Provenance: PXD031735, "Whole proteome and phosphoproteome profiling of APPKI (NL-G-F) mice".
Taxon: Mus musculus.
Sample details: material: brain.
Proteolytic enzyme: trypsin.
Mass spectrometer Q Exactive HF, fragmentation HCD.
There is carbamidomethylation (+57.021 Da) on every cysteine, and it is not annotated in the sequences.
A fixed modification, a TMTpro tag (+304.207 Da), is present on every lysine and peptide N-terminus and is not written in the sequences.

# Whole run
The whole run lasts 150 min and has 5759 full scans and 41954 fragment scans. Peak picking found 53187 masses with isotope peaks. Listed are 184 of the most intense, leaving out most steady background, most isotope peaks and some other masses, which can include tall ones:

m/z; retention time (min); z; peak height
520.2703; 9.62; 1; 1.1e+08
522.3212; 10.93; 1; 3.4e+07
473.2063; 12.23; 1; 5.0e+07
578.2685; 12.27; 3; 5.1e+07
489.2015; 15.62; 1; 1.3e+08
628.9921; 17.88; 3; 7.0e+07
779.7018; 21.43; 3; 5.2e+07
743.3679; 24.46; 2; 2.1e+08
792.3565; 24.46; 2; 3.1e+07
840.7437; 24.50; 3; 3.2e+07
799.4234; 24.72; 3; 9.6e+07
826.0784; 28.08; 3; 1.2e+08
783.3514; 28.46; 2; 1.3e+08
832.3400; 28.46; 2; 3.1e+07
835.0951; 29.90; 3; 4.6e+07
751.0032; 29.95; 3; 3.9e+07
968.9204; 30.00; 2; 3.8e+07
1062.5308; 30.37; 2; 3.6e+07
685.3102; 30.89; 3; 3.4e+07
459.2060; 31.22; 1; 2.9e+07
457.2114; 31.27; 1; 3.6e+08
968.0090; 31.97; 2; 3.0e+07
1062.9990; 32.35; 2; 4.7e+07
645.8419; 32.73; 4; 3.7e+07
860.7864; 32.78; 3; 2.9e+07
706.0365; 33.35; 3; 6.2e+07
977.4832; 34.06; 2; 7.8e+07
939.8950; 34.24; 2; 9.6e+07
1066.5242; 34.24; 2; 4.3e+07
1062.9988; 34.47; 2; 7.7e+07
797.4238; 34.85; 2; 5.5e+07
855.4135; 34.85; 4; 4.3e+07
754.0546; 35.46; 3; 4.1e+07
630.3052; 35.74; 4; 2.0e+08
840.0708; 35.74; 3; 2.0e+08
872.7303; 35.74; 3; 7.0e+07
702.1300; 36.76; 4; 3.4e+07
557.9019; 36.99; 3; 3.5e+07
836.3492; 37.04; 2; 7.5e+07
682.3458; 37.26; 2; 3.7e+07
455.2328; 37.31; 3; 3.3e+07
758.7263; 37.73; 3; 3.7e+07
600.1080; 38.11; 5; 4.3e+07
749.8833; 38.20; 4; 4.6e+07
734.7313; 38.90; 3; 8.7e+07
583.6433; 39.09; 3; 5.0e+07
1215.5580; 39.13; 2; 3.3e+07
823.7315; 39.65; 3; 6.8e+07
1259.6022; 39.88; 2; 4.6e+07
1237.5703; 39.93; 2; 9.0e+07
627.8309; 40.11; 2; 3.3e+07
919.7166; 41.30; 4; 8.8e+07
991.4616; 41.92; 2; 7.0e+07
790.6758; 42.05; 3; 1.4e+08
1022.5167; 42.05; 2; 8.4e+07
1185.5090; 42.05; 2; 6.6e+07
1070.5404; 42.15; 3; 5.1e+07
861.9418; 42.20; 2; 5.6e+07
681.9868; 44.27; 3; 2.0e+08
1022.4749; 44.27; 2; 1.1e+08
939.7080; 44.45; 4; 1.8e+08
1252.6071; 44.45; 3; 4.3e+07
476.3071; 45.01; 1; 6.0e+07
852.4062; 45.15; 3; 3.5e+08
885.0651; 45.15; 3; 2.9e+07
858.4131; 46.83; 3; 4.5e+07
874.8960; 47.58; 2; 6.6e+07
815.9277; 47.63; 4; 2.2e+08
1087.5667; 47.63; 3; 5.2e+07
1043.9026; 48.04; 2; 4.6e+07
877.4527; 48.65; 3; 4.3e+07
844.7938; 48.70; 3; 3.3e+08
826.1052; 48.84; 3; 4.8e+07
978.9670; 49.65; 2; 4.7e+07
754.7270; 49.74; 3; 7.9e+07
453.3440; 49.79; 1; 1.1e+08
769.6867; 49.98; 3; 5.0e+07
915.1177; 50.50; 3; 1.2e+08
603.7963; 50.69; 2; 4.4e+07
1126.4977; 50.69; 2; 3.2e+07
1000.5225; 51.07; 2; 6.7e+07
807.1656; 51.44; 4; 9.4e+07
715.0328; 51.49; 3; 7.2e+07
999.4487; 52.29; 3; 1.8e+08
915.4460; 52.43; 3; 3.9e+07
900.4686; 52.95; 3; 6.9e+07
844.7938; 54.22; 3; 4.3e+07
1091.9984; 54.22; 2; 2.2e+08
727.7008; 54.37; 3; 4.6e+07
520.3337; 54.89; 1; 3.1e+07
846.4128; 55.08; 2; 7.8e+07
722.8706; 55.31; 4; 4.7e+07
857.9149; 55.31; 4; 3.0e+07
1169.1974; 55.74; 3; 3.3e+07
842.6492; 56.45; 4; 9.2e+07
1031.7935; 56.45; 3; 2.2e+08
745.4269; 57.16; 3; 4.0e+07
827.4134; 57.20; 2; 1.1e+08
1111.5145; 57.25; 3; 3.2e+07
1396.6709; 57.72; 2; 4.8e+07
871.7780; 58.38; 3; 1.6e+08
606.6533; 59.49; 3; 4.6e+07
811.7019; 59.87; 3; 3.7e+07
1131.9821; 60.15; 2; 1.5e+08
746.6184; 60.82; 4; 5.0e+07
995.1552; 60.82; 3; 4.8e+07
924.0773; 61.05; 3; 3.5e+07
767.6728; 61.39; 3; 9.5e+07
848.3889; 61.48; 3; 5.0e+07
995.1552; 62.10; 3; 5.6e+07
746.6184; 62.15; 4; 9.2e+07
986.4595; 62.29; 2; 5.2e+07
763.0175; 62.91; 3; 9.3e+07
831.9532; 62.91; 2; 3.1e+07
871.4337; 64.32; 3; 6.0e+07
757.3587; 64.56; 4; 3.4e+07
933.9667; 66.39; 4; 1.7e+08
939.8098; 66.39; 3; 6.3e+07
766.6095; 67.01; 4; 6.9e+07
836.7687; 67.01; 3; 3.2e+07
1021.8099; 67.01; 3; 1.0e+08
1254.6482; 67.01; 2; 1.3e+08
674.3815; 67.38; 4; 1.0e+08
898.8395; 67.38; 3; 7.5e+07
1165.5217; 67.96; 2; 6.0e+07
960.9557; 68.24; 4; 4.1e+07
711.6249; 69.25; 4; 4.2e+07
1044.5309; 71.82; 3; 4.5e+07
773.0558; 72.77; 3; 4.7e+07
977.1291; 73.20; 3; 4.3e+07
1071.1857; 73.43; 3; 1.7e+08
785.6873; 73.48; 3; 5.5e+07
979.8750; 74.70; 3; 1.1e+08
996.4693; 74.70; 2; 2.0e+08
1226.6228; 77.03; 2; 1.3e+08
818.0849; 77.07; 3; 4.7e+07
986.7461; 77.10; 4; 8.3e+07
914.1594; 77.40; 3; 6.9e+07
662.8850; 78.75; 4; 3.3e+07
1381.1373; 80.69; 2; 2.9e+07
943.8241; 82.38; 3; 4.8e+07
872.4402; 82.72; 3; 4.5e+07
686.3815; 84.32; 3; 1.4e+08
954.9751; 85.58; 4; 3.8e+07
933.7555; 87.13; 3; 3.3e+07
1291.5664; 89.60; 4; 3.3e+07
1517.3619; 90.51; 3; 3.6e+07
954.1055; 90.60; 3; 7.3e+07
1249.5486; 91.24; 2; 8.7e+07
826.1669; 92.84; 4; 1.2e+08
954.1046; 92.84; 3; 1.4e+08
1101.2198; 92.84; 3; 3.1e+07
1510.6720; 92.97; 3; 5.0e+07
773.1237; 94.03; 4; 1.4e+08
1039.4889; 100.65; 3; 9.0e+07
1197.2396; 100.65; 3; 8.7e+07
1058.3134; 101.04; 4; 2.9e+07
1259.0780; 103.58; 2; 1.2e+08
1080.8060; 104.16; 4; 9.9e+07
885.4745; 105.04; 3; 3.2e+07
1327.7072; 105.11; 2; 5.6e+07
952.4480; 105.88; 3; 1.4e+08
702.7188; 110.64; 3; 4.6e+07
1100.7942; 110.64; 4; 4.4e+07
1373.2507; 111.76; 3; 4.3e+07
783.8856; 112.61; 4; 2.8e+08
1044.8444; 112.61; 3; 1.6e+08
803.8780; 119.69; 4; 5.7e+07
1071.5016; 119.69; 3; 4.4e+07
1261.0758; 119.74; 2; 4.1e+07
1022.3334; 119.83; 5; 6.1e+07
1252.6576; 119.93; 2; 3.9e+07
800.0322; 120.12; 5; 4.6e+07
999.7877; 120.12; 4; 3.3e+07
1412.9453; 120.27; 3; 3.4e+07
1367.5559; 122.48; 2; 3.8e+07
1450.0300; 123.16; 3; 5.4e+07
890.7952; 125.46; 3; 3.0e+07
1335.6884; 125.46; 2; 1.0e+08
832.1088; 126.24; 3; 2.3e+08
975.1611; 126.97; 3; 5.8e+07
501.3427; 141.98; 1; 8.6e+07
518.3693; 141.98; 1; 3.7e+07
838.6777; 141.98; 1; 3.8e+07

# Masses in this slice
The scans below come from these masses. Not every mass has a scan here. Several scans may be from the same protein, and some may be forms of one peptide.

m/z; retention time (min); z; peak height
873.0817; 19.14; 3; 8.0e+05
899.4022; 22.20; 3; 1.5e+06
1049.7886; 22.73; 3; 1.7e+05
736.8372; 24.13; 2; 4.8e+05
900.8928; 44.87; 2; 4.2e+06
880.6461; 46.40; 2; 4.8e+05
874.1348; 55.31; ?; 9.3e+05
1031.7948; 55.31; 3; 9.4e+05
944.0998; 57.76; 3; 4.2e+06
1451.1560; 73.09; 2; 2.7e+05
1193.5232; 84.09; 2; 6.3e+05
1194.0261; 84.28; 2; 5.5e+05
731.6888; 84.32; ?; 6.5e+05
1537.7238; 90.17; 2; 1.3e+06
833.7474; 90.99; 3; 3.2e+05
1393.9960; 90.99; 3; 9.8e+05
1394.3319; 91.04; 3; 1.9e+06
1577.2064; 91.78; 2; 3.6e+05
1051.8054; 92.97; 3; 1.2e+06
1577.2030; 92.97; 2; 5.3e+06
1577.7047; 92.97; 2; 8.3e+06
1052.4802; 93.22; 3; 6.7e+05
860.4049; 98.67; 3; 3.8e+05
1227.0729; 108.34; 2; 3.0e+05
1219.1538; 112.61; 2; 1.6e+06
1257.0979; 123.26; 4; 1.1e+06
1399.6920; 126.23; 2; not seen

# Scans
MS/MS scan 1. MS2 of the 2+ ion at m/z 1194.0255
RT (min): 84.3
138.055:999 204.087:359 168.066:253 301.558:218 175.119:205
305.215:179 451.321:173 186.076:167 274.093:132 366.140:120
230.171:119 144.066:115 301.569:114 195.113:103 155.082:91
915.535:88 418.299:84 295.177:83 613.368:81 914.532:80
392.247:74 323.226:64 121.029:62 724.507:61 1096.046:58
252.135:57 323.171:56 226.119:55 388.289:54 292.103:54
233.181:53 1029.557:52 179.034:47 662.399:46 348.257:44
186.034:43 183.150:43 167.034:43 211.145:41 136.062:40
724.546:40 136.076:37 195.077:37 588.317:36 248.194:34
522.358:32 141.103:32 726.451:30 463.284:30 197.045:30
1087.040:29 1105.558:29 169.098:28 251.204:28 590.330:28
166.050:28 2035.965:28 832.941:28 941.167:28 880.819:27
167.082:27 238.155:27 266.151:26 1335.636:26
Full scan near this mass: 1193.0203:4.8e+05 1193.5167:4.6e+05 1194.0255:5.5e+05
Peak annotations:
175.119	y_1
613.368	y_5
726.451	y_6
914.532	y_8
1029.557	y_9
392.247	b_1
136.076	imm Y
305.215	intact tag
915.535	y_8 isotope
Match: SQSSHS[+79.9663]Y[+79.9663]DDSTLPLIDR with an M+2 precursor
How sure: speculative, 25%
Could also be: SQS[+79.9663]SHSY[+79.9663]DDSTLPLIDR with an M+2 precursor (speculative, 15%); SQS[+79.9663]SHS[+79.9663]YDDSTLPLIDR with an M+2 precursor (speculative, 15%); SQSS[+79.9663]HSY[+79.9663]DDSTLPLIDR with an M+2 precursor (speculative, 10%); other (speculative, 35%)
The fragments leave the site open.
Protein: Catenin delta-1 (Ctnnd1, P30999), if the peptide is right

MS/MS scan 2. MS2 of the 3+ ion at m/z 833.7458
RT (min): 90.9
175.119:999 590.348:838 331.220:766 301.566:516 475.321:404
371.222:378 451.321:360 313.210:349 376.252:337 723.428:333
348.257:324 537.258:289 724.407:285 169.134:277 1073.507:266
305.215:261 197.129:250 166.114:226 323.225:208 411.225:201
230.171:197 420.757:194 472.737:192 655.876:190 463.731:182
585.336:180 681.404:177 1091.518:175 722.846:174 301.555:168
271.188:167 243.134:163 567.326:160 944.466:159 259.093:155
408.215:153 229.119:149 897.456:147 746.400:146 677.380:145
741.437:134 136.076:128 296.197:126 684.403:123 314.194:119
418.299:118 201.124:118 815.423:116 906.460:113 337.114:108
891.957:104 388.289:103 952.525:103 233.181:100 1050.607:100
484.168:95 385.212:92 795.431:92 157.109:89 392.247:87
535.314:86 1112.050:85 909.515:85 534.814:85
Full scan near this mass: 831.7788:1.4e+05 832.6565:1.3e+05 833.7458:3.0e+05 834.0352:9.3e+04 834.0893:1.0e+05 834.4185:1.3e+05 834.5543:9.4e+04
Peak annotations:
175.119	y_1
331.220	y_2
166.114	y_2²⁺
741.437	y_6
371.222	y_6²⁺
420.757	y_7²⁺
534.814	y_9²⁺
655.876	y_11²⁺
376.252	b_1
475.321	b_2
590.348	b_3
677.380	b_4
157.109	y_1-H2O
313.210	y_2-H2O
314.194	y_2-NH3
723.428	y_6-H2O
724.407	y_6-NH3
952.525	y_8-NH3
1050.607	y_9-H2O
906.460	y_16-H3PO4²⁺
746.400	b_5-H3PO4
1091.518	b_8-H3PO4
348.257	a_1
169.134	internal VP-CO
197.129	internal VP
201.124	internal EV-CO
229.119	internal EV
243.134	internal EI
259.093	internal EE
296.197	internal VPV
411.225	internal PVVD
567.326	internal PVVDR
305.215	intact tag
535.314	y_9²⁺ isotope
Match: AVDSS[+79.9663]SEEIEVEVPVVDRR
How sure: tentative, 55%
Could also be: AVDSSS[+79.9663]EEIEVEVPVVDRR (tentative, 40%)
The fragments leave the site open.
Protein: Soluble lamin-associated protein of 75 kDa (Fam169a, Q5XG69)

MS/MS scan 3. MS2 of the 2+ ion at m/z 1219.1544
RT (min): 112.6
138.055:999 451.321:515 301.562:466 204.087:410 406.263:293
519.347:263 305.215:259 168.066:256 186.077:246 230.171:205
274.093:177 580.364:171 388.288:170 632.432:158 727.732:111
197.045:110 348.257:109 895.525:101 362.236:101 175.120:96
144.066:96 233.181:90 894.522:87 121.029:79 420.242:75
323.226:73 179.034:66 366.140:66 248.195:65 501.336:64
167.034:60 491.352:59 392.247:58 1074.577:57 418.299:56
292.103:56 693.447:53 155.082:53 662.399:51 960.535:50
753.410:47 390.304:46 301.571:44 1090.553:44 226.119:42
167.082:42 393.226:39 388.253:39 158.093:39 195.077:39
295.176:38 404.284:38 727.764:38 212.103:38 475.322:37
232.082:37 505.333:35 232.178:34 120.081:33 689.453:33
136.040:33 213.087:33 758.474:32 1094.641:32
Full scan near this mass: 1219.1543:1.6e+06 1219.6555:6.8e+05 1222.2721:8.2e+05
Peak annotations:
451.321	y_1
580.364	y_2
693.447	y_3
894.522	y_5
1094.641	y_7
406.263	b_1
519.347	b_2
632.432	b_3
689.453	b_4
501.336	b_2-H2O
758.474	b_5-H3PO4
960.535	b_7-H3PO4
1074.577	b_8-H3PO4
491.352	a_2
305.215	intact tag
895.525	y_5 isotope
Match: TLLGS[+79.9663]SDNVATVSNIEK with an M+1 precursor
How sure: tentative, 55%
Could also be: TLLGSS[+79.9663]DNVATVSNIEK with an M+1 precursor (tentative, 45%)
The fragments leave the site open.
Protein: Soluble lamin-associated protein of 75 kDa (Fam169a, Q5XG69)

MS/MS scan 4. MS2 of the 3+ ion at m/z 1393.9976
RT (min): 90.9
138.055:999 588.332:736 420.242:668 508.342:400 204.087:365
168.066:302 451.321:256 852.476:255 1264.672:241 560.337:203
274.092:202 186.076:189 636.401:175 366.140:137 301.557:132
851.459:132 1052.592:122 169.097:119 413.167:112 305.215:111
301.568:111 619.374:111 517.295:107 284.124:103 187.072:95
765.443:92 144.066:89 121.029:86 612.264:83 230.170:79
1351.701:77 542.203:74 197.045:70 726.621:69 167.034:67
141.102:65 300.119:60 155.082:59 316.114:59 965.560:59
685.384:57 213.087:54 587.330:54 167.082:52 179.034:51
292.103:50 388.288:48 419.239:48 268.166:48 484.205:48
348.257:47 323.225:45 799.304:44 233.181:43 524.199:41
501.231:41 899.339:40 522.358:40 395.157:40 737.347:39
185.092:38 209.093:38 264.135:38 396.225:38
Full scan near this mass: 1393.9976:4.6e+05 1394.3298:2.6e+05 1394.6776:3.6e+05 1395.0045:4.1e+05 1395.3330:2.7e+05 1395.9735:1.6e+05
Peak annotations:
451.321	y_1
508.342	y_2
636.401	y_3
765.443	y_4
852.476	y_5
965.560	y_6
1052.592	y_7
1264.672	y_9
1351.701	y_10
420.242	b_1
517.295	b_2
588.332	b_3
685.384	b_4
619.374	y_3-NH3
851.459	b_6-H3PO4
560.337	a_3
141.102	internal PA-CO
155.082	internal PG
167.082	internal SP-H2O
169.097	internal PA
185.092	internal SP
187.072	internal GE
213.087	internal PD
268.166	internal PAV
284.124	internal PGE
300.119	internal SPD
316.114	internal GEE
396.225	internal PAVQ
413.167	internal PGEE
484.205	internal PGEEA
612.264	internal PGEEAQ
305.215	intact tag
Match: DPAPPS[+79.9663]PTSTSPAVQPGEEAQGDDLSPDSLSEQGK
How sure: tentative, 60%
Could also be: DPAPPSPTSTS[+79.9663]PAVQPGEEAQGDDLSPDSLSEQGK (speculative, 15%); other (speculative, 25%)
The fragments leave the site open.
Protein: MICAL-like protein 1 (Micall1, Q8BGT6), if the peptide is right

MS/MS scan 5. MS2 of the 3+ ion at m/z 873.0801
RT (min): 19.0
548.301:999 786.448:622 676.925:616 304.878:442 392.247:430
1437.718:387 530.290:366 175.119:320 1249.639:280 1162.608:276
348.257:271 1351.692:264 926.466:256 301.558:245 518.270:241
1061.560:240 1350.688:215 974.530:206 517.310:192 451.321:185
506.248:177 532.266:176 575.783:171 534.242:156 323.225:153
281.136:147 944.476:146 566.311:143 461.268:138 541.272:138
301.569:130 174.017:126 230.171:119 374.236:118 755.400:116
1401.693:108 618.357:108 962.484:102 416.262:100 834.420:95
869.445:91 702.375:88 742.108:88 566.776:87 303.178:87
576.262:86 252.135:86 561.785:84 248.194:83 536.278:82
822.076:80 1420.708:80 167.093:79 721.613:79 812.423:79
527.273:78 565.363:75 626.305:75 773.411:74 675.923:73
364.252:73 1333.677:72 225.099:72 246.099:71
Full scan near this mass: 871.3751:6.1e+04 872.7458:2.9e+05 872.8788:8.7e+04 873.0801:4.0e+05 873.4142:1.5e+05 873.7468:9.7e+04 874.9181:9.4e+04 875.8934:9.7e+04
Peak annotations:
175.119	y_1
303.178	y_2
416.262	y_3
517.310	y_4
618.357	y_5
786.448	y_7
974.530	y_9
1061.560	y_10
1162.608	y_11
1249.639	y_12
1350.688	y_13
1437.718	y_14
392.247	b_1
461.268	b_2-H2O
548.301	b_3-H3PO4
702.375	b_5-H3PO4
773.411	b_6-H3PO4
944.476	b_9-H3PO4
541.272	b_10-H3PO4²⁺
364.252	a_1
225.099	internal HS
1351.692	y_13 isotope
Match: SSS[+79.9663]PGAGGGHSTSTSTSPATTLQR with an M+1 precursor
How sure: fair, 75%
Could also be: SS[+79.9663]SPGAGGGHSTSTSTSPATTLQR with an M+1 precursor (speculative, 20%)
The fragments leave the site open.
Protein: IQ motif and SEC7 domain-containing protein 2 (Iqsec2, Q5DU25)

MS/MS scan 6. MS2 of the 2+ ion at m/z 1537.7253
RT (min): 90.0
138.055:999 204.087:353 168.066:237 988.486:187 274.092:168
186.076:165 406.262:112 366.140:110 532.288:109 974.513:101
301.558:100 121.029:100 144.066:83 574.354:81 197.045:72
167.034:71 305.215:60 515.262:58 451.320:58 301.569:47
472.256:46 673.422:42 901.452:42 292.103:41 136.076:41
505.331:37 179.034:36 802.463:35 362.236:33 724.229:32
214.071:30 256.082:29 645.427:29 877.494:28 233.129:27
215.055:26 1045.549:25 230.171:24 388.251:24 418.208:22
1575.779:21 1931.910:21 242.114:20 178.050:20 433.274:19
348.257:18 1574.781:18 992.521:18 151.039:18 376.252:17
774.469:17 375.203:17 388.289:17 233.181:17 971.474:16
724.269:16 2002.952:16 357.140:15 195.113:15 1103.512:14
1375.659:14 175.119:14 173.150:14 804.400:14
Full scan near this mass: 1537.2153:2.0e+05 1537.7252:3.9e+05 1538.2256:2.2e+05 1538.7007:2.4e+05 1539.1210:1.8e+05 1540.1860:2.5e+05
Peak annotations:
175.119	y_1
532.288	y_4
804.400	y_7
901.452	y_8
988.486	y_9
1103.512	y_10
1574.781	y_15
406.262	b_1
505.331	b_2
418.208	y_3-NH3
515.262	y_4-NH3
574.354	b_3-H3PO4
673.422	b_4-H3PO4
802.463	b_5-H3PO4
974.513	b_7-H3PO4
1045.549	b_8-H3PO4
242.114	internal PGS
357.140	internal PGSD
366.140	internal VS[+79.9663]V
136.076	imm Y
305.215	intact tag
1575.779	y_15 isotope
Match: TVS[+79.9663]VEGDAPGSDLSTAVDSPGSQPPYR with an M+1 precursor
How sure: fair, 80%
Could also be: TVSVEGDAPGS[+79.9663]DLSTAVDSPGSQPPYR with an M+1 precursor (speculative, 15%)
The fragments leave the site open.
Protein: a variant or close relative of IQ motif and SEC7 domain-containing protein 2 (Iqsec2, Q5DU25)

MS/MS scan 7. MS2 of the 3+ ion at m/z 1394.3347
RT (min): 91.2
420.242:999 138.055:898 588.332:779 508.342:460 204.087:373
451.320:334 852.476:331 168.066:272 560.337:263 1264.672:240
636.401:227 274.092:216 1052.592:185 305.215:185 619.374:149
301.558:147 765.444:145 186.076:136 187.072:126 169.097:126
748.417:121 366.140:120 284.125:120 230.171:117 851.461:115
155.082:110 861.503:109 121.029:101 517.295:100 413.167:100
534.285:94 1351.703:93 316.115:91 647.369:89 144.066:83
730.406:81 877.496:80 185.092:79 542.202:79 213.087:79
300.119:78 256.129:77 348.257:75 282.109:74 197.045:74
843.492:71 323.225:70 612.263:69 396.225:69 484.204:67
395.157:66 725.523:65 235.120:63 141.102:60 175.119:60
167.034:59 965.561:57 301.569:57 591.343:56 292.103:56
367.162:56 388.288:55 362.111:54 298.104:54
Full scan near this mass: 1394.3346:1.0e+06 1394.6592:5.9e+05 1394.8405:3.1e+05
Peak annotations:
451.320	y_1
508.342	y_2
636.401	y_3
765.444	y_4
852.476	y_5
965.561	y_6
1052.592	y_7
1264.672	y_9
1351.703	y_10
420.242	b_1
517.295	b_2
588.332	b_3
619.374	y_3-NH3
748.417	y_4-NH3
851.461	b_6-H3PO4
560.337	a_3
141.102	internal PA-CO
155.082	internal PG
169.097	internal PA
185.092	internal SP
187.072	internal GE
213.087	internal PD
256.129	internal SPA
282.109	internal SPD-H2O
284.125	internal PGE
298.104	internal GEE-H2O
300.119	internal SPD
316.115	internal GEE
362.111	internal PPS[+79.9663]
396.225	internal PAVQ
413.167	internal PGEE
484.204	internal PGEEA
612.263	internal PGEEAQ
305.215	intact tag
Match: DPAPPS[+79.9663]PTSTSPAVQPGEEAQGDDLSPDSLSEQGK with an M+1 precursor
How sure: tentative, 50%
Could also be: DPAPPSPTSTS[+79.9663]PAVQPGEEAQGDDLSPDSLSEQGK with an M+1 precursor (speculative, 25%); DPAPPSPTS[+79.9663]TSPAVQPGEEAQGDDLSPDSLSEQGK with an M+1 precursor (speculative, 5%); other (speculative, 20%)
The fragments leave the site open.
Protein: MICAL-like protein 1 (Micall1, Q8BGT6), if the peptide is right

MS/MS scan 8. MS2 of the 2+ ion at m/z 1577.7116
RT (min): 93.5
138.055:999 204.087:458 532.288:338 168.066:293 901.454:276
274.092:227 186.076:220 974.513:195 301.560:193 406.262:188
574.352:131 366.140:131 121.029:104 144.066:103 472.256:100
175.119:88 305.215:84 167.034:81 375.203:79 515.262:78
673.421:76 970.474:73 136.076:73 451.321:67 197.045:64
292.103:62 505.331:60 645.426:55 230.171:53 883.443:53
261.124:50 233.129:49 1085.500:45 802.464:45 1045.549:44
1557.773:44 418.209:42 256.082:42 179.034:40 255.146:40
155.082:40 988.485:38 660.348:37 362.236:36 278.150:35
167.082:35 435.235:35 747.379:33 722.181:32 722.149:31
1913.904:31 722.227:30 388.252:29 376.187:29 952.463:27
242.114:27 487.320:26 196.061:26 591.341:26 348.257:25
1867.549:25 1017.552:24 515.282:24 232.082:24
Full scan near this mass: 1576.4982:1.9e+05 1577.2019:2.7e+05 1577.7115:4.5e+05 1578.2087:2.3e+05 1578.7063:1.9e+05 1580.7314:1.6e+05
Peak annotations:
175.119	y_1
435.235	y_3
532.288	y_4
660.348	y_5
747.379	y_6
901.454	y_8
406.262	b_1
505.331	b_2
418.209	y_3-NH3
515.262	y_4-NH3
883.443	y_8-H2O
970.474	y_9-H3PO4
1085.500	y_10-H3PO4
487.320	b_2-H2O
574.352	b_3-H3PO4
673.421	b_4-H3PO4
802.464	b_5-H3PO4
974.513	b_7-H3PO4
1045.549	b_8-H3PO4
242.114	internal PGS
366.140	internal VS[+79.9663]V
136.076	imm Y
305.215	intact tag
Match: TVS[+79.9663]VEGDAPGSDLSTAVDS[+79.9663]PGSQPPYR with an M+1 precursor
How sure: good, 95%
Protein: a variant or close relative of IQ motif and SEC7 domain-containing protein 2 (Iqsec2, Q5DU25)

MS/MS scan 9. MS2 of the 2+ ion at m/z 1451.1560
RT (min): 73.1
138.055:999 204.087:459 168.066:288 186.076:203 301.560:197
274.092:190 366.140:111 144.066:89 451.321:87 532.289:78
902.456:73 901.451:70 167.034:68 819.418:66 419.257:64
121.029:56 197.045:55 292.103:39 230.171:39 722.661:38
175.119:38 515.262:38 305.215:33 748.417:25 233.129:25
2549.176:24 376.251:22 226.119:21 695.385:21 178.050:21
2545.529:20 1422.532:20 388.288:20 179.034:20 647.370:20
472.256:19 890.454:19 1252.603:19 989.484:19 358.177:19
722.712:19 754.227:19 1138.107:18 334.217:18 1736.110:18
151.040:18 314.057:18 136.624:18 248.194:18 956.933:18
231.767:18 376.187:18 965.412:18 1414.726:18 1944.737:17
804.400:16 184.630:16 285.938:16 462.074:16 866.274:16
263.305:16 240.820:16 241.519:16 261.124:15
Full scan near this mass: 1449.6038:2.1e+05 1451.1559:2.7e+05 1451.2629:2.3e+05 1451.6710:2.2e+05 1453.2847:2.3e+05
Peak annotations:
175.119	y_1
532.289	y_4
804.400	y_7
901.451	y_8
419.257	b_1
647.370	b_3
819.418	b_5
890.454	b_6
515.262	y_4-NH3
305.215	intact tag
902.456	y_8 isotope
Match: NVEGDAPGSDLSTAVDS[+79.9663]PGSQPPYR with an M+1 precursor
How sure: tentative, 40%
Could also be: NVEGDAPGS[+79.9663]DLSTAVDSPGSQPPYR with an M+1 precursor (speculative, 20%); NVEGDAPGSDLS[+79.9663]TAVDSPGSQPPYR with an M+1 precursor (speculative, 15%); NVEGDAPGSDLST[+79.9663]AVDSPGSQPPYR with an M+1 precursor (speculative, 10%)
The fragments leave the site open.
Protein: IQ motif and SEC7 domain-containing protein 2 (Iqsec2, Q5DU25)

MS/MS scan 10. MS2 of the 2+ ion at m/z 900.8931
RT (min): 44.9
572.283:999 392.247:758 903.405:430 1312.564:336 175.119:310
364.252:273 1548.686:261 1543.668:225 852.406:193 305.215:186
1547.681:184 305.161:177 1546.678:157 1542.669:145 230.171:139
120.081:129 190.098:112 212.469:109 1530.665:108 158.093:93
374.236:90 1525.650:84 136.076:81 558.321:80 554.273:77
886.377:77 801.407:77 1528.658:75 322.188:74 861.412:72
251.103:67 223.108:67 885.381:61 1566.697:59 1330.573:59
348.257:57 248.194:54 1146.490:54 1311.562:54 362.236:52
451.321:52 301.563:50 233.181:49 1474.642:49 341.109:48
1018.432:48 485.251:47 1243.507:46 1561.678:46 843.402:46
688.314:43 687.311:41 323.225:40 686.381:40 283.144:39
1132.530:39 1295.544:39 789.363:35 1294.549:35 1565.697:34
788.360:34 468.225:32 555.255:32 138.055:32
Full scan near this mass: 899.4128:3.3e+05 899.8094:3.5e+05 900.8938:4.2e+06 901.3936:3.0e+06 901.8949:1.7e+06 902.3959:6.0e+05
Peak annotations:
175.119	y_1
322.188	y_2
485.251	y_3
572.283	y_4
687.311	y_5
788.360	y_6
392.247	b_1
158.093	y_1-NH3
305.161	y_2-NH3
468.225	y_3-NH3
554.273	y_4-H2O
555.255	y_4-NH3
885.381	y_7-NH3
1311.562	y_11-H3PO4
558.321	b_3-H3PO4
686.381	b_4-H3PO4
801.407	b_5-H3PO4
364.252	a_1
223.108	internal SY-CO
251.103	internal SY
120.081	imm F
136.076	imm Y
305.215	intact tag
789.363	y_6 isotope
Match: SPS[+79.9663]QDNTDSYFR
How sure: firm, 98%
Protein: RAS protein activator like 2 (Rasal2, E9PW37)

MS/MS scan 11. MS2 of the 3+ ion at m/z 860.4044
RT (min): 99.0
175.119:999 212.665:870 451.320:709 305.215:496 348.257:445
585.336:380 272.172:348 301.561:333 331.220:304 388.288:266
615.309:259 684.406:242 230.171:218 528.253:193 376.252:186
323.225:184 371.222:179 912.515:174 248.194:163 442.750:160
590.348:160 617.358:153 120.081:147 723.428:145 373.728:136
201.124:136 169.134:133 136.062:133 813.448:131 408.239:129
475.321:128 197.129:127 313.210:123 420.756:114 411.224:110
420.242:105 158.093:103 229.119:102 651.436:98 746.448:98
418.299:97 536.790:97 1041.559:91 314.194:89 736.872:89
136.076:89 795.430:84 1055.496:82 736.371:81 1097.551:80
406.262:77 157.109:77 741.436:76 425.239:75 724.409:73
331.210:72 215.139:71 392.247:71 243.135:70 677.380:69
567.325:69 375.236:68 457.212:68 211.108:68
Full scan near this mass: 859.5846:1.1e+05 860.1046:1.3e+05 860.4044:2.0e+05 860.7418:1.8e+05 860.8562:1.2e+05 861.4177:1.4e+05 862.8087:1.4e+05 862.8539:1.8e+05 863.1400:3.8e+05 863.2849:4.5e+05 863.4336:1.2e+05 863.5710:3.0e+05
Peak annotations:
175.119	y_1
331.220	y_2
741.436	y_6
371.222	y_6²⁺
420.756	y_7²⁺
376.252	b_1
475.321	b_2
590.348	b_3
677.380	b_4
157.109	y_1-H2O
158.093	y_1-NH3
313.210	y_2-H2O
314.194	y_2-NH3
723.428	y_6-H2O
724.409	y_6-NH3
348.257	a_1
411.224	internal PVVD
425.239	internal VEVP
567.325	internal PVVDR
305.215	intact tag
Match: AVDSS[+79.9663]S[+79.9663]EEIEVEVPVVDRR
How sure: fair, 75%
Could also be: AVDS[+79.9663]S[+79.9663]SEEIEVEVPVVDRR (speculative, 5%); AVDS[+79.9663]SS[+79.9663]EEIEVEVPVVDRR (speculative, 5%)
The fragments leave the site open.
Protein: Soluble lamin-associated protein of 75 kDa (Fam169a, Q5XG69)

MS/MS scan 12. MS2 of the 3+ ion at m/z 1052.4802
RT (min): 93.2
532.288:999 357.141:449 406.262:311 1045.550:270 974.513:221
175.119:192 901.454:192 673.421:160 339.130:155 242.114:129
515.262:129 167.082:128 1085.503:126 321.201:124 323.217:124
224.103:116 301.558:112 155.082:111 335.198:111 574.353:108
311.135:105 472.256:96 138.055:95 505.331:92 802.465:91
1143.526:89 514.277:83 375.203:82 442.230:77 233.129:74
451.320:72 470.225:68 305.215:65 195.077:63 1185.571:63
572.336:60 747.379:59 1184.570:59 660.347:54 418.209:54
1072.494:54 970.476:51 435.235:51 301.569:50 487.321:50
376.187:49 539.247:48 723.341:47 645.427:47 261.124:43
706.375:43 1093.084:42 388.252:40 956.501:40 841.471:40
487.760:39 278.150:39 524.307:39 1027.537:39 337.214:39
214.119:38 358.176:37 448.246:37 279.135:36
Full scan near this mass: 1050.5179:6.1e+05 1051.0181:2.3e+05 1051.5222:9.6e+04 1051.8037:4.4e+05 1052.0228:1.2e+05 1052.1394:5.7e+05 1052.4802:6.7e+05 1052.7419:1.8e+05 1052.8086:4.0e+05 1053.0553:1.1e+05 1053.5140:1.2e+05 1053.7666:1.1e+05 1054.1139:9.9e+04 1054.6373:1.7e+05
Peak annotations:
175.119	y_1
435.235	y_3
532.288	y_4
660.347	y_5
747.379	y_6
901.454	y_8
406.262	b_1
505.331	b_2
1072.494	b_7
1143.526	b_8
418.209	y_3-NH3
514.277	y_4-H2O
515.262	y_4-NH3
442.230	y_8-H2O²⁺
970.476	y_9-H3PO4
1085.503	y_10-H3PO4
1184.570	y_11-H3PO4
487.321	b_2-H2O
574.353	b_3-H3PO4
673.421	b_4-H3PO4
802.465	b_5-H3PO4
974.513	b_7-H3PO4
1045.550	b_8-H3PO4
155.082	internal PG
224.103	internal PGS-H2O
233.129	internal PY-CO
242.114	internal PGS
261.124	internal PY
357.141	internal PGSD
358.176	internal PPY
470.225	internal PGSDL
305.215	intact tag
1185.571	y_11-H3PO4 isotope
Match: TVS[+79.9663]VEGDAPGSDLSTAVDS[+79.9663]PGSQPPYR with an M+2 precursor
How sure: firm, 98%
Protein: a variant or close relative of IQ motif and SEC7 domain-containing protein 2 (Iqsec2, Q5DU25)

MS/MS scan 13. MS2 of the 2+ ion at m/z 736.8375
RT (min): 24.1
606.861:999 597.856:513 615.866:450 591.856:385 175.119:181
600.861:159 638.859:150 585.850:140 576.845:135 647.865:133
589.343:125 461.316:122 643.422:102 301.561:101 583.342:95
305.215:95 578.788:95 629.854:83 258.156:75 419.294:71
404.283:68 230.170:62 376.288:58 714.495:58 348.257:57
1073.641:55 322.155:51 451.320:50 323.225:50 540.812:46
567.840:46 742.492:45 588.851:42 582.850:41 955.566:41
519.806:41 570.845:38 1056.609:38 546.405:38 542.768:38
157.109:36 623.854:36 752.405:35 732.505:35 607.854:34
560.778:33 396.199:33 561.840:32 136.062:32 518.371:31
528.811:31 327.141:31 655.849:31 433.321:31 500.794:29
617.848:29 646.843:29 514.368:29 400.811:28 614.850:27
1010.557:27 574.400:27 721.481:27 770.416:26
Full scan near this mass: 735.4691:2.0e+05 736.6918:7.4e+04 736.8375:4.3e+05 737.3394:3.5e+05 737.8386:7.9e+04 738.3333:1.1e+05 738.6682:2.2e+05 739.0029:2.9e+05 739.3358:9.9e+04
Peak annotations:
175.119	y_1
322.155	y_2
461.316	b_1
574.400	b_2
157.109	y_1-H2O
258.156	y_2-CH4SO
643.422	b_3-H3PO4
742.492	b_4-H3PO4
433.321	a_1
546.405	a_2
305.215	intact tag
Match: RLS[+79.9663]VGSS[+79.9663]M[+15.9949]R
How sure: tentative, 45%
Could also be: RLS[+79.9663]VGS[+79.9663]SM[+15.9949]R (tentative, 40%); other (speculative, 15%)
The fragments leave the site open.
Protein: Large neutral amino acids transporter small subunit 4 (Slc43a2, Q8CGA3)

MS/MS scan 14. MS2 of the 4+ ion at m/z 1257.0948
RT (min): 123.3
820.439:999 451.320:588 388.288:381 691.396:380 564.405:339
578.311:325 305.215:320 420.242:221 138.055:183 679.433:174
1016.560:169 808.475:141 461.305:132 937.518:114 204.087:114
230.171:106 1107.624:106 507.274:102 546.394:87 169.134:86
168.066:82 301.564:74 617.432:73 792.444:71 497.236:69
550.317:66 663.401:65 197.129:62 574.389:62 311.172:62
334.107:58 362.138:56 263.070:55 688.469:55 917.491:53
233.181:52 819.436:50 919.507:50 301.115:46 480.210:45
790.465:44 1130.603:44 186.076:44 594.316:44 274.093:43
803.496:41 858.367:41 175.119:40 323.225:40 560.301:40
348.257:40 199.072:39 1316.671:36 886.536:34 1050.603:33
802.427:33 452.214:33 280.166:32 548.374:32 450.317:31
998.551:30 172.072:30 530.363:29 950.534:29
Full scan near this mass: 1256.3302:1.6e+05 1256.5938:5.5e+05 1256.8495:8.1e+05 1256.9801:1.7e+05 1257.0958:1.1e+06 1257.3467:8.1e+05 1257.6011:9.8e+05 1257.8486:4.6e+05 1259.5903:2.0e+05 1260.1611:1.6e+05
Peak annotations:
451.320	y_1
564.405	y_2
679.433	y_3
808.475	y_4
937.518	y_5
1050.603	y_6
1107.624	y_7
420.242	b_1
507.274	b_2
578.311	b_3
691.396	b_4
820.439	b_5
917.491	b_6
1016.560	b_7
1130.603	b_8
1316.671	b_10
546.394	y_2-H2O
790.465	y_4-H2O
919.507	y_5-H2O
560.301	b_3-H2O
802.427	b_5-H2O
998.551	b_7-H2O
550.317	a_3
663.401	a_4
792.444	a_5
169.134	internal PV-CO
172.072	internal NG
197.129	internal PV
263.070	internal M[+15.9949]D
301.115	internal NGE
311.172	internal PVN
334.107	internal M[+15.9949]DA
362.138	internal VM[+15.9949]D
497.236	internal PVNGE
530.363	internal KP
617.432	internal ALK
688.469	internal AALK
305.215	intact tag
Match: DSALEPVNGEVM[+15.9949]DAALKPS[+79.9663]LTTEDEDS[+79.9663]TSEGLEEDLK with an M+2 precursor
How sure: speculative, 10%
Could also be: DSALEPVNGEVM[+15.9949]DAALKPSLTTEDEDS[+79.9663]TS[+79.9663]EGLEEDLK with an M+2 precursor (speculative, 10%); DSALEPVNGEVM[+15.9949]DAALKPS[+79.9663]LTTEDEDSTS[+79.9663]EGLEEDLK with an M+2 precursor (speculative, 5%); DSALEPVNGEVM[+15.9949]DAALKPSLTTEDEDS[+79.9663]T[+79.9663]SEGLEEDLK with an M+2 precursor (speculative, 5%); other (fair, 70%)
The fragments leave the site open.
Protein: Soluble lamin-associated protein of 75 kDa (Fam169a, Q5XG69), if the peptide is right

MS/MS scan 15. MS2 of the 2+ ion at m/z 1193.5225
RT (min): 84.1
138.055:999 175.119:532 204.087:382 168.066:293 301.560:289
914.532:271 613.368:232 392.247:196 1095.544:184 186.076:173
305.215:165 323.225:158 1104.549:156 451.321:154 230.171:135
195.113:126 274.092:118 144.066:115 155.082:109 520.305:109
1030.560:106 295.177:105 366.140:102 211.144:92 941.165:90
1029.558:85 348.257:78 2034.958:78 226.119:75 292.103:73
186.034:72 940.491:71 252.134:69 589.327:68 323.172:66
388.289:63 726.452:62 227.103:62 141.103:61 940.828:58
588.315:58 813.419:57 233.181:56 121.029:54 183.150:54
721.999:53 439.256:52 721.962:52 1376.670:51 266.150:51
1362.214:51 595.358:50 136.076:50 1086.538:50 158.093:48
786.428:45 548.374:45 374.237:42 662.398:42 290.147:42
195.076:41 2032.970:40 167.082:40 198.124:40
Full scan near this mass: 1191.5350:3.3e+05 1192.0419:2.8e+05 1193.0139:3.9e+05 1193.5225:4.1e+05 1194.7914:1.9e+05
Peak annotations:
175.119	y_1
290.147	y_2
613.368	y_5
726.452	y_6
914.532	y_8
1029.558	y_9
392.247	b_1
520.305	b_2
158.093	y_1-NH3
595.358	y_5-H2O
1376.670	y_12-H3PO4
589.327	b_3-H3PO4
813.419	b_5-H3PO4
439.256	internal PLID
136.076	imm Y
305.215	intact tag
1030.560	y_9 isotope
Match: SQS[+79.9663]SHS[+79.9663]YDDSTLPLIDR with an M+1 precursor
How sure: fair, 75%
Could also be: SQSS[+79.9663]HS[+79.9663]YDDSTLPLIDR with an M+1 precursor (speculative, 15%)
The fragments leave the site open.
Protein: Catenin delta-1 (Ctnnd1, P30999)

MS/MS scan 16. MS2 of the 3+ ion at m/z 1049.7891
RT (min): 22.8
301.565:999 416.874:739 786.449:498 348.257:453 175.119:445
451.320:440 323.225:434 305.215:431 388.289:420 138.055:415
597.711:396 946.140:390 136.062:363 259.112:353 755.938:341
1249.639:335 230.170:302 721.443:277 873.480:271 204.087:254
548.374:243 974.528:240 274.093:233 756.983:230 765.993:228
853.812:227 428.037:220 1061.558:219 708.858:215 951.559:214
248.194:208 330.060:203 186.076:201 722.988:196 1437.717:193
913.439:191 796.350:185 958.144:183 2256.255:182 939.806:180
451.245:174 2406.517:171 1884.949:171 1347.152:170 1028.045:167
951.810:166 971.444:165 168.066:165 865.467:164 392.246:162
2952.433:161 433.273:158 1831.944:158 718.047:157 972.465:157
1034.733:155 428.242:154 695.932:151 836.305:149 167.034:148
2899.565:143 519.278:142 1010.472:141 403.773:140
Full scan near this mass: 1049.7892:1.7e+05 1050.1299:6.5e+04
Peak annotations:
175.119	y_1
786.449	y_7
873.480	y_8
974.528	y_9
1061.558	y_10
1249.639	y_12
1437.717	y_14
433.273	b_2
428.242	y_8-H2O²⁺
305.215	intact tag
Match: GASRS[+79.9663]S[+79.9663]S[+79.9663]PGAGGGHSTSTSTSPATTLQR
How sure: speculative, 35%
Could also be: GAS[+79.9663]RSS[+79.9663]S[+79.9663]PGAGGGHSTSTSTSPATTLQR (speculative, 25%); GAS[+79.9663]RS[+79.9663]SS[+79.9663]PGAGGGHSTSTSTSPATTLQR (speculative, 15%); GAS[+79.9663]RS[+79.9663]S[+79.9663]SPGAGGGHSTSTSTSPATTLQR (speculative, 5%); other (speculative, 20%)
The fragments leave the site open.
Protein: IQ motif and SEC7 domain-containing protein 2 (Iqsec2, Q5DU25)

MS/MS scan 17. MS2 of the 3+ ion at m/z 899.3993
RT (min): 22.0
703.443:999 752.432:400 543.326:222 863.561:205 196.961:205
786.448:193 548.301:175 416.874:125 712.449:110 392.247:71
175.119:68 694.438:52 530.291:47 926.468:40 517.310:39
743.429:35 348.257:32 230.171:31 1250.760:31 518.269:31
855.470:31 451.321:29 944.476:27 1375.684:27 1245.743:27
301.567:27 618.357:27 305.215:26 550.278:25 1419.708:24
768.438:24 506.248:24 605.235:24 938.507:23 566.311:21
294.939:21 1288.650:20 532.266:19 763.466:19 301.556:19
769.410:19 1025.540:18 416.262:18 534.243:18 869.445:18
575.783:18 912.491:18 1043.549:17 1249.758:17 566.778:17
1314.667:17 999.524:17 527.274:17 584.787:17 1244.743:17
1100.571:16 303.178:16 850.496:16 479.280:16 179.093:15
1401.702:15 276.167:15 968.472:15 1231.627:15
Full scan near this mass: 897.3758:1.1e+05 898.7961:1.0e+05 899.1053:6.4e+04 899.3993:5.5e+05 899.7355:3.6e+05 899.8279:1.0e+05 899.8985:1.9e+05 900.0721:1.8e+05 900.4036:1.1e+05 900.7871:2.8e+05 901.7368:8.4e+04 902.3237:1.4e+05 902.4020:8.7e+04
Peak annotations:
175.119	y_1
303.178	y_2
416.262	y_3
517.310	y_4
618.357	y_5
786.448	y_7
392.247	b_1
479.280	b_2
768.438	y_7-H2O
855.470	y_8-H3PO4
1043.549	y_10-H3PO4
1231.627	y_12-H3PO4
1419.708	y_14-H3PO4
548.301	b_3-H3PO4
944.476	b_9-H3PO4
584.787	b_11-H3PO4²⁺
305.215	intact tag
Match: SSS[+79.9663]PGAGGGHSTSTSTS[+79.9663]PATTLQR
How sure: fair, 75%
Could also be: SSSPGAGGGHS[+79.9663]TSTSTS[+79.9663]PATTLQR (speculative, 15%)
The fragments leave the site open.
Protein: IQ motif and SEC7 domain-containing protein 2 (Iqsec2, Q5DU25)

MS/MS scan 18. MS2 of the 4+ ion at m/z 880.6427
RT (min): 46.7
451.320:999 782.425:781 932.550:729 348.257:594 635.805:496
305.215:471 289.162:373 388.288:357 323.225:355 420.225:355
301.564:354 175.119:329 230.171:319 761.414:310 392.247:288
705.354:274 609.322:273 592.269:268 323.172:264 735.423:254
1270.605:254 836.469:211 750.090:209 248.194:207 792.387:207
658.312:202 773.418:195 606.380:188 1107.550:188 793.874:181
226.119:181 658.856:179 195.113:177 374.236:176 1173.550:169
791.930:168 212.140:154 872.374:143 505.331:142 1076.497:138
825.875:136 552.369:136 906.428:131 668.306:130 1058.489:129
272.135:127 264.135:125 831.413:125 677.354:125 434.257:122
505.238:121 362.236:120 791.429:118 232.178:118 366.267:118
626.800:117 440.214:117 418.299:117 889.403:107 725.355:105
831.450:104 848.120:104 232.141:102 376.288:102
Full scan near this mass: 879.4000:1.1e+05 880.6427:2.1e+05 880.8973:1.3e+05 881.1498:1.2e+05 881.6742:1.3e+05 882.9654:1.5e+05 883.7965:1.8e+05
Peak annotations:
175.119	y_1
289.162	y_2
505.238	y_4
592.269	y_5
705.354	y_6
792.387	y_7
906.428	y_8
392.247	b_1
505.331	b_2
606.380	b_3
735.423	b_4
272.135	y_2-NH3
889.403	y_8-NH3
1076.497	y_10-CH4SO
1173.550	y_11-CH4SO
1270.605	y_12-CH4SO
1107.550	b_8-CH4SO
305.215	intact tag
Match: SLTEM[+15.9949]SSDFGHSS[+79.9663]PPPQPPSM[+15.9949]NSLSSENR
How sure: speculative, 25%
Could also be: SLTEM[+15.9949]S[+79.9663]SDFGHSSPPPQPPSM[+15.9949]NSLSSENR (speculative, 20%); SLTEM[+15.9949]SSDFGHSSPPPQPPS[+79.9663]M[+15.9949]NSLSSENR (speculative, 15%); SLTEM[+15.9949]SS[+79.9663]DFGHSSPPPQPPSM[+15.9949]NSLSSENR (speculative, 15%); other (speculative, 25%)
The fragments leave the site open.
Protein: Ubiquitin carboxyl-terminal hydrolase CYLD (Cyld, Q80TQ2), if the peptide is right

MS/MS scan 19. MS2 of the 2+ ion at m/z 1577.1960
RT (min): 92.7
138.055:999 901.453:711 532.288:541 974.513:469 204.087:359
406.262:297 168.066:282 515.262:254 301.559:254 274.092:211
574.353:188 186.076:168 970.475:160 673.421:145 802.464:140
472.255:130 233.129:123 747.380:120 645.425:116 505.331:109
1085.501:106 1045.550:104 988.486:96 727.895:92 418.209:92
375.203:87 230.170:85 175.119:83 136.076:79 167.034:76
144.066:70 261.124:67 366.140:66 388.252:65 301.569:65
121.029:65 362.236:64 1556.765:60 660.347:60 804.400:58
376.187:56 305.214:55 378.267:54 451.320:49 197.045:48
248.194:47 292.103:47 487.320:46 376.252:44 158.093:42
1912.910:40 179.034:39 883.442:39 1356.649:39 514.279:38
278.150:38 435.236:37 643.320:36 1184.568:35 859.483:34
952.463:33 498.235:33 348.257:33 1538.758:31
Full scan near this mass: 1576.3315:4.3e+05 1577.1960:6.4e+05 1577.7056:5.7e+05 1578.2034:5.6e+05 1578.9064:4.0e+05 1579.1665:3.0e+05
Peak annotations:
175.119	y_1
435.236	y_3
532.288	y_4
660.347	y_5
747.380	y_6
804.400	y_7
901.453	y_8
406.262	b_1
505.331	b_2
158.093	y_1-NH3
418.209	y_3-NH3
514.279	y_4-H2O
515.262	y_4-NH3
643.320	y_5-NH3
883.442	y_8-H2O
970.475	y_9-H3PO4
1085.501	y_10-H3PO4
1184.568	y_11-H3PO4
1356.649	y_13-H3PO4
1556.765	y_15-H3PO4
1912.910	y_19-H3PO4
487.320	b_2-H2O
574.353	b_3-H3PO4
673.421	b_4-H3PO4
802.464	b_5-H3PO4
859.483	b_6-H3PO4
974.513	b_7-H3PO4
1045.550	b_8-H3PO4
378.267	a_1
233.129	internal PY-CO
261.124	internal PY
366.140	internal VS[+79.9663]V
136.076	imm Y
305.214	intact tag
Match: TVS[+79.9663]VEGDAPGSDLSTAVDS[+79.9663]PGSQPPYR
How sure: good, 90%
Protein: a variant or close relative of IQ motif and SEC7 domain-containing protein 2 (Iqsec2, Q5DU25)

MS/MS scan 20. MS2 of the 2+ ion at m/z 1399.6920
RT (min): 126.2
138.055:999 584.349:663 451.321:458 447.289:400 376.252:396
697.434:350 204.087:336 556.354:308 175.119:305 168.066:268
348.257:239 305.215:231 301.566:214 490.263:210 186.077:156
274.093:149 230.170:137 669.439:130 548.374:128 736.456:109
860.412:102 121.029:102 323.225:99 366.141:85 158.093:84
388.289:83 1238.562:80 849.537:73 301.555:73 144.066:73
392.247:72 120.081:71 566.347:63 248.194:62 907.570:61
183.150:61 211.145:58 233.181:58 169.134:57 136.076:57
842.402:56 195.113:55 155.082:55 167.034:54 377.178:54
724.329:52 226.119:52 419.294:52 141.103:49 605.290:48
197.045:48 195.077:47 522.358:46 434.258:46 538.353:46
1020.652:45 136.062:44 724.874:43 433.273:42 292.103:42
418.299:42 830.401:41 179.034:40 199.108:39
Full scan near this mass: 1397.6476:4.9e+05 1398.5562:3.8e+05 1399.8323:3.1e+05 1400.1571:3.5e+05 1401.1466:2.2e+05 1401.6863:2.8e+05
Peak annotations:
175.119	y_1
377.178	y_3
490.263	y_4
605.290	y_5
376.252	b_1
447.289	b_2
584.349	b_3
697.434	b_4
907.570	b_6
1020.652	b_7
158.093	y_1-NH3
860.412	y_8-H3PO4
348.257	a_1
419.294	a_2
556.354	a_3
669.439	a_4
305.215	intact tag
Match: AAHLPLLTIEPPS[+79.9663]DS[+79.9663]SVDLSDR with an M+1 precursor
How sure: speculative, 30%
Could also be: AAHLPLLTIEPPS[+79.9663]DSS[+79.9663]VDLSDR with an M+1 precursor (speculative, 25%); AAHLPLLT[+79.9663]IEPPSDS[+79.9663]SVDLSDR with an M+1 precursor (speculative, 15%); AAHLPLLT[+79.9663]IEPPSDSS[+79.9663]VDLSDR with an M+1 precursor (speculative, 10%); other (speculative, 20%)
The fragments leave the site open.
Protein: IQ motif and SEC7 domain-containing protein 2 (Iqsec2, Q5DU25), if the peptide is right

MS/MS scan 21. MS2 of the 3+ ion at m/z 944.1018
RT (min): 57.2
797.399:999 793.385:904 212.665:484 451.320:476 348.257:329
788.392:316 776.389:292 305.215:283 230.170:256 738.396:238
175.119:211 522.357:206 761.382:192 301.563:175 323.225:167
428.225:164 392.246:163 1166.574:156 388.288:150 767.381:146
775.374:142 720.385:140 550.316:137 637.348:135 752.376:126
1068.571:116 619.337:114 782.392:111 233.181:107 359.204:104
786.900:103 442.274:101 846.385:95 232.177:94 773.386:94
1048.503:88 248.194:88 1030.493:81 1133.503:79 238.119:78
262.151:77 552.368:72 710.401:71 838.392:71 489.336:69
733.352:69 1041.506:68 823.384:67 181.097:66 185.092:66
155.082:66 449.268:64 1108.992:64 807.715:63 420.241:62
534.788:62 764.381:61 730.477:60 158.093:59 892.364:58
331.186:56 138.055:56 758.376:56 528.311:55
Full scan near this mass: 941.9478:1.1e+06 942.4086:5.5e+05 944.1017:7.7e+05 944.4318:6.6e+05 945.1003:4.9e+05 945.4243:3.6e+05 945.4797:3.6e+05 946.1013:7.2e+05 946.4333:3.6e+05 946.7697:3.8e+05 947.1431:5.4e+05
Peak annotations:
451.320	y_1
522.357	y_2
442.274	b_1
359.204	b_3²⁺
1048.503	b_6
1030.493	b_6-H2O
305.215	intact tag
Match: HFQDSEFS[+79.9663]SSQGEDENVAK with an M+1 precursor
How sure: speculative, 25%
Could also be: HFQDSEFSS[+79.9663]SQGEDENVAK with an M+1 precursor (speculative, 20%); HFQDSEFSSS[+79.9663]QGEDENVAK with an M+1 precursor (speculative, 20%); HFQDSEFS[+79.9663]SSQGEDEN[+0.9840]VAK (speculative, 5%); other (speculative, 30%)
Protein: Soluble lamin-associated protein of 75 kDa (Fam169a, Q5XG69), if the peptide is right

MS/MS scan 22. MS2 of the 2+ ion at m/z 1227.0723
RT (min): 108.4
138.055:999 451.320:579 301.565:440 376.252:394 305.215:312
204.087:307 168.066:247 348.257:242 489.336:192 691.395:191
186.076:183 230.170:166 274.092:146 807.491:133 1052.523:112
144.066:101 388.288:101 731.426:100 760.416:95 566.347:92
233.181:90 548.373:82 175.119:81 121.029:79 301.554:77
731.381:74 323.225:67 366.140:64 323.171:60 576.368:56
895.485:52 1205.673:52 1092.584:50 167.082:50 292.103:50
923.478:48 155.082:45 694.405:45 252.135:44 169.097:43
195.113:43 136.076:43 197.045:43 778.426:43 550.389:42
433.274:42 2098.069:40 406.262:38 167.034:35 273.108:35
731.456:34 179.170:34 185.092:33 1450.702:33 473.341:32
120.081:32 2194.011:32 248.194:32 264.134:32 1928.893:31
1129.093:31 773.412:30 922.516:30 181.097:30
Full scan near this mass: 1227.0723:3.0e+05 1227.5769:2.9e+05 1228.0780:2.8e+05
Peak annotations:
451.320	y_1
566.347	y_2
694.405	y_3
807.491	y_4
922.516	y_5
376.252	b_1
489.336	b_2
576.368	b_3
691.395	b_4
1092.584	y_7-H3PO4
1205.673	y_8-H3PO4
760.416	b_5-H3PO4
923.478	b_6-H3PO4
1052.523	b_7-H3PO4
348.257	a_1
548.373	a_3
136.076	imm Y
305.215	intact tag
Match: ALSDS[+79.9663]YELS[+79.9663]TDLQDK
How sure: tentative, 60%
Could also be: ALSDS[+79.9663]YELST[+79.9663]DLQDK (speculative, 35%)
The fragments leave the site open.
Protein: IQ motif and SEC7 domain-containing protein 2 (Iqsec2, Q5DU25)

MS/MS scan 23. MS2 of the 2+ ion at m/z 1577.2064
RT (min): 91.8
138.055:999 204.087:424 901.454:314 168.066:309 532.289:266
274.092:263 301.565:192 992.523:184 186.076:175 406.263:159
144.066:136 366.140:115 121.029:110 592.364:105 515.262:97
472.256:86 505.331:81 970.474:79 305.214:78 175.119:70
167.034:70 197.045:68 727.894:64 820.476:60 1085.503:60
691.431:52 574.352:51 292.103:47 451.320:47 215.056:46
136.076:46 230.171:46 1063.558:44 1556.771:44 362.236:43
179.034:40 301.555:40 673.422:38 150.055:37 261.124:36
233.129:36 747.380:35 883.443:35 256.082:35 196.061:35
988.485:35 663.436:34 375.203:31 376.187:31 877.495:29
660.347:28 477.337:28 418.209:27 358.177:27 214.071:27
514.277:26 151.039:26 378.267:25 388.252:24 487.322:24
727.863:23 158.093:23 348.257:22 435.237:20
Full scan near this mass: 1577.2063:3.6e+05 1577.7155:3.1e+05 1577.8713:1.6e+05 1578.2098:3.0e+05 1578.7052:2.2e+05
Same precursor as scan 19. A modification may sit on another residue here, which would move the fragments between the two sites. Shared peaks include that scan's b_1, b_2, y_1, y_3, y_4, y_5, y_6 and y_8.
Peak annotations:
175.119	y_1
435.237	y_3
532.289	y_4
660.347	y_5
747.380	y_6
901.454	y_8
406.263	b_1
505.331	b_2
592.364	b_3
691.431	b_4
820.476	b_5
877.495	b_6
992.523	b_7
1063.558	b_8
158.093	y_1-NH3
418.209	y_3-NH3
514.277	y_4-H2O
515.262	y_4-NH3
883.443	y_8-H2O
970.474	y_9-H3PO4
1085.503	y_10-H3PO4
1556.771	y_15-H3PO4
487.322	b_2-H2O
574.352	b_3-H2O
673.422	b_4-H2O
378.267	a_1
477.337	a_2
663.436	a_4
358.177	internal PPY
136.076	imm Y
305.214	intact tag
Match: TVSVEGDAPGS[+79.9663]DLSTAVDS[+79.9663]PGSQPPYR
How sure: good, 90%
Protein: a variant or close relative of IQ motif and SEC7 domain-containing protein 2 (Iqsec2, Q5DU25)

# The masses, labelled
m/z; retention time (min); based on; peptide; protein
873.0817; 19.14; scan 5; SSS[+79.9663]PGAGGGHSTSTSTSPATTLQR with an M+1 precursor (site uncertain); Iqsec2
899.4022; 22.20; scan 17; SSS[+79.9663]PGAGGGHSTSTSTS[+79.9663]PATTLQR (site uncertain); Iqsec2
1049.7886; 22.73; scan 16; GASRS[+79.9663]S[+79.9663]S[+79.9663]PGAGGGHSTSTSTSPATTLQR (site uncertain); Iqsec2
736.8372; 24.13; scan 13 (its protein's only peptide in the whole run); RLS[+79.9663]VGSS[+79.9663]M[+15.9949]R (site uncertain); Slc43a2 (rests on one peptide)
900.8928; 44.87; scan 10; SPS[+79.9663]QDNTDSYFR; Rasal2
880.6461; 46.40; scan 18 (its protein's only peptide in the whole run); SLTEM[+15.9949]SSDFGHSS[+79.9663]PPPQPPSM[+15.9949]NSLSSENR (only a guess); Cyld, if the peptide is right (rests on one peptide)
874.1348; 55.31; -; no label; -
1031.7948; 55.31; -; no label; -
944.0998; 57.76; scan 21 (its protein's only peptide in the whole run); HFQDSEFS[+79.9663]SSQGEDENVAK with an M+1 precursor (only a guess); Fam169a, if the peptide is right (rests on one peptide)
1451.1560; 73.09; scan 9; NVEGDAPGSDLSTAVDS[+79.9663]PGSQPPYR with an M+1 precursor (site uncertain); Iqsec2
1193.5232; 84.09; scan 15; SQS[+79.9663]SHS[+79.9663]YDDSTLPLIDR with an M+1 precursor (site uncertain); Ctnnd1
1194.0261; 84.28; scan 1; SQSSHS[+79.9663]Y[+79.9663]DDSTLPLIDR with an M+2 precursor (only a guess); Ctnnd1, if the peptide is right
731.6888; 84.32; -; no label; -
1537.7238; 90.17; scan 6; TVS[+79.9663]VEGDAPGSDLSTAVDSPGSQPPYR with an M+1 precursor (site uncertain); a variant or close relative of Iqsec2
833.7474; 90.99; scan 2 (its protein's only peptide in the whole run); AVDSS[+79.9663]SEEIEVEVPVVDRR (site uncertain); Fam169a (rests on one peptide)
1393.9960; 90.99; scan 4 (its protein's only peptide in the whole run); DPAPPS[+79.9663]PTSTSPAVQPGEEAQGDDLSPDSLSEQGK (uncertain); Micall1, if the peptide is right (rests on one peptide)
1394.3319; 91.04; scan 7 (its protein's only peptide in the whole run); DPAPPS[+79.9663]PTSTSPAVQPGEEAQGDDLSPDSLSEQGK with an M+1 precursor (only a guess); Micall1, if the peptide is right (rests on one peptide)
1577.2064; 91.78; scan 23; TVSVEGDAPGS[+79.9663]DLSTAVDS[+79.9663]PGSQPPYR; a variant or close relative of Iqsec2
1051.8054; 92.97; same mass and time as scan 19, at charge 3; TVS[+79.9663]VEGDAPGSDLSTAVDS[+79.9663]PGSQPPYR; a variant or close relative of Iqsec2
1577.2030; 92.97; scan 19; TVS[+79.9663]VEGDAPGSDLSTAVDS[+79.9663]PGSQPPYR; a variant or close relative of Iqsec2
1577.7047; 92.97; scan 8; TVS[+79.9663]VEGDAPGSDLSTAVDS[+79.9663]PGSQPPYR with an M+1 precursor; a variant or close relative of Iqsec2
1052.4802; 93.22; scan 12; TVS[+79.9663]VEGDAPGSDLSTAVDS[+79.9663]PGSQPPYR with an M+2 precursor; a variant or close relative of Iqsec2
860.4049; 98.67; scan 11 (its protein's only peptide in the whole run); AVDSS[+79.9663]S[+79.9663]EEIEVEVPVVDRR (site uncertain); Fam169a (rests on one peptide)
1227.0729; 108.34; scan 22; ALSDS[+79.9663]YELS[+79.9663]TDLQDK (site uncertain); Iqsec2
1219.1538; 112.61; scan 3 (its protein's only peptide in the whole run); TLLGS[+79.9663]SDNVATVSNIEK with an M+1 precursor (site uncertain); Fam169a (rests on one peptide)
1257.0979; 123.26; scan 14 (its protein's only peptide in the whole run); DSALEPVNGEVM[+15.9949]DAALKPS[+79.9663]LTTEDEDS[+79.9663]TSEGLEEDLK with an M+2 precursor (only a guess); Fam169a, if the peptide is right (rests on one peptide)
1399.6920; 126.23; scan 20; AAHLPLLTIEPPS[+79.9663]DS[+79.9663]SVDLSDR with an M+1 precursor (only a guess); Iqsec2, if the peptide is right

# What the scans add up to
- Scans 2, 3 and 11: 2 peptides of Soluble lamin-associated protein of 75 kDa (Fam169a, Q5XG69). These scans cover residues 519-535 and 627-645 of its 665 residues. Scans 14 and 21 may belong here too.
- Scans 5, 6, 8, 9, 12, 16, 17, 19, 22 and 23: 5 peptides of IQ motif and SEC7 domain-containing protein 2 (Iqsec2, Q5DU25) or of its close relatives. Scan 20 may belong here too.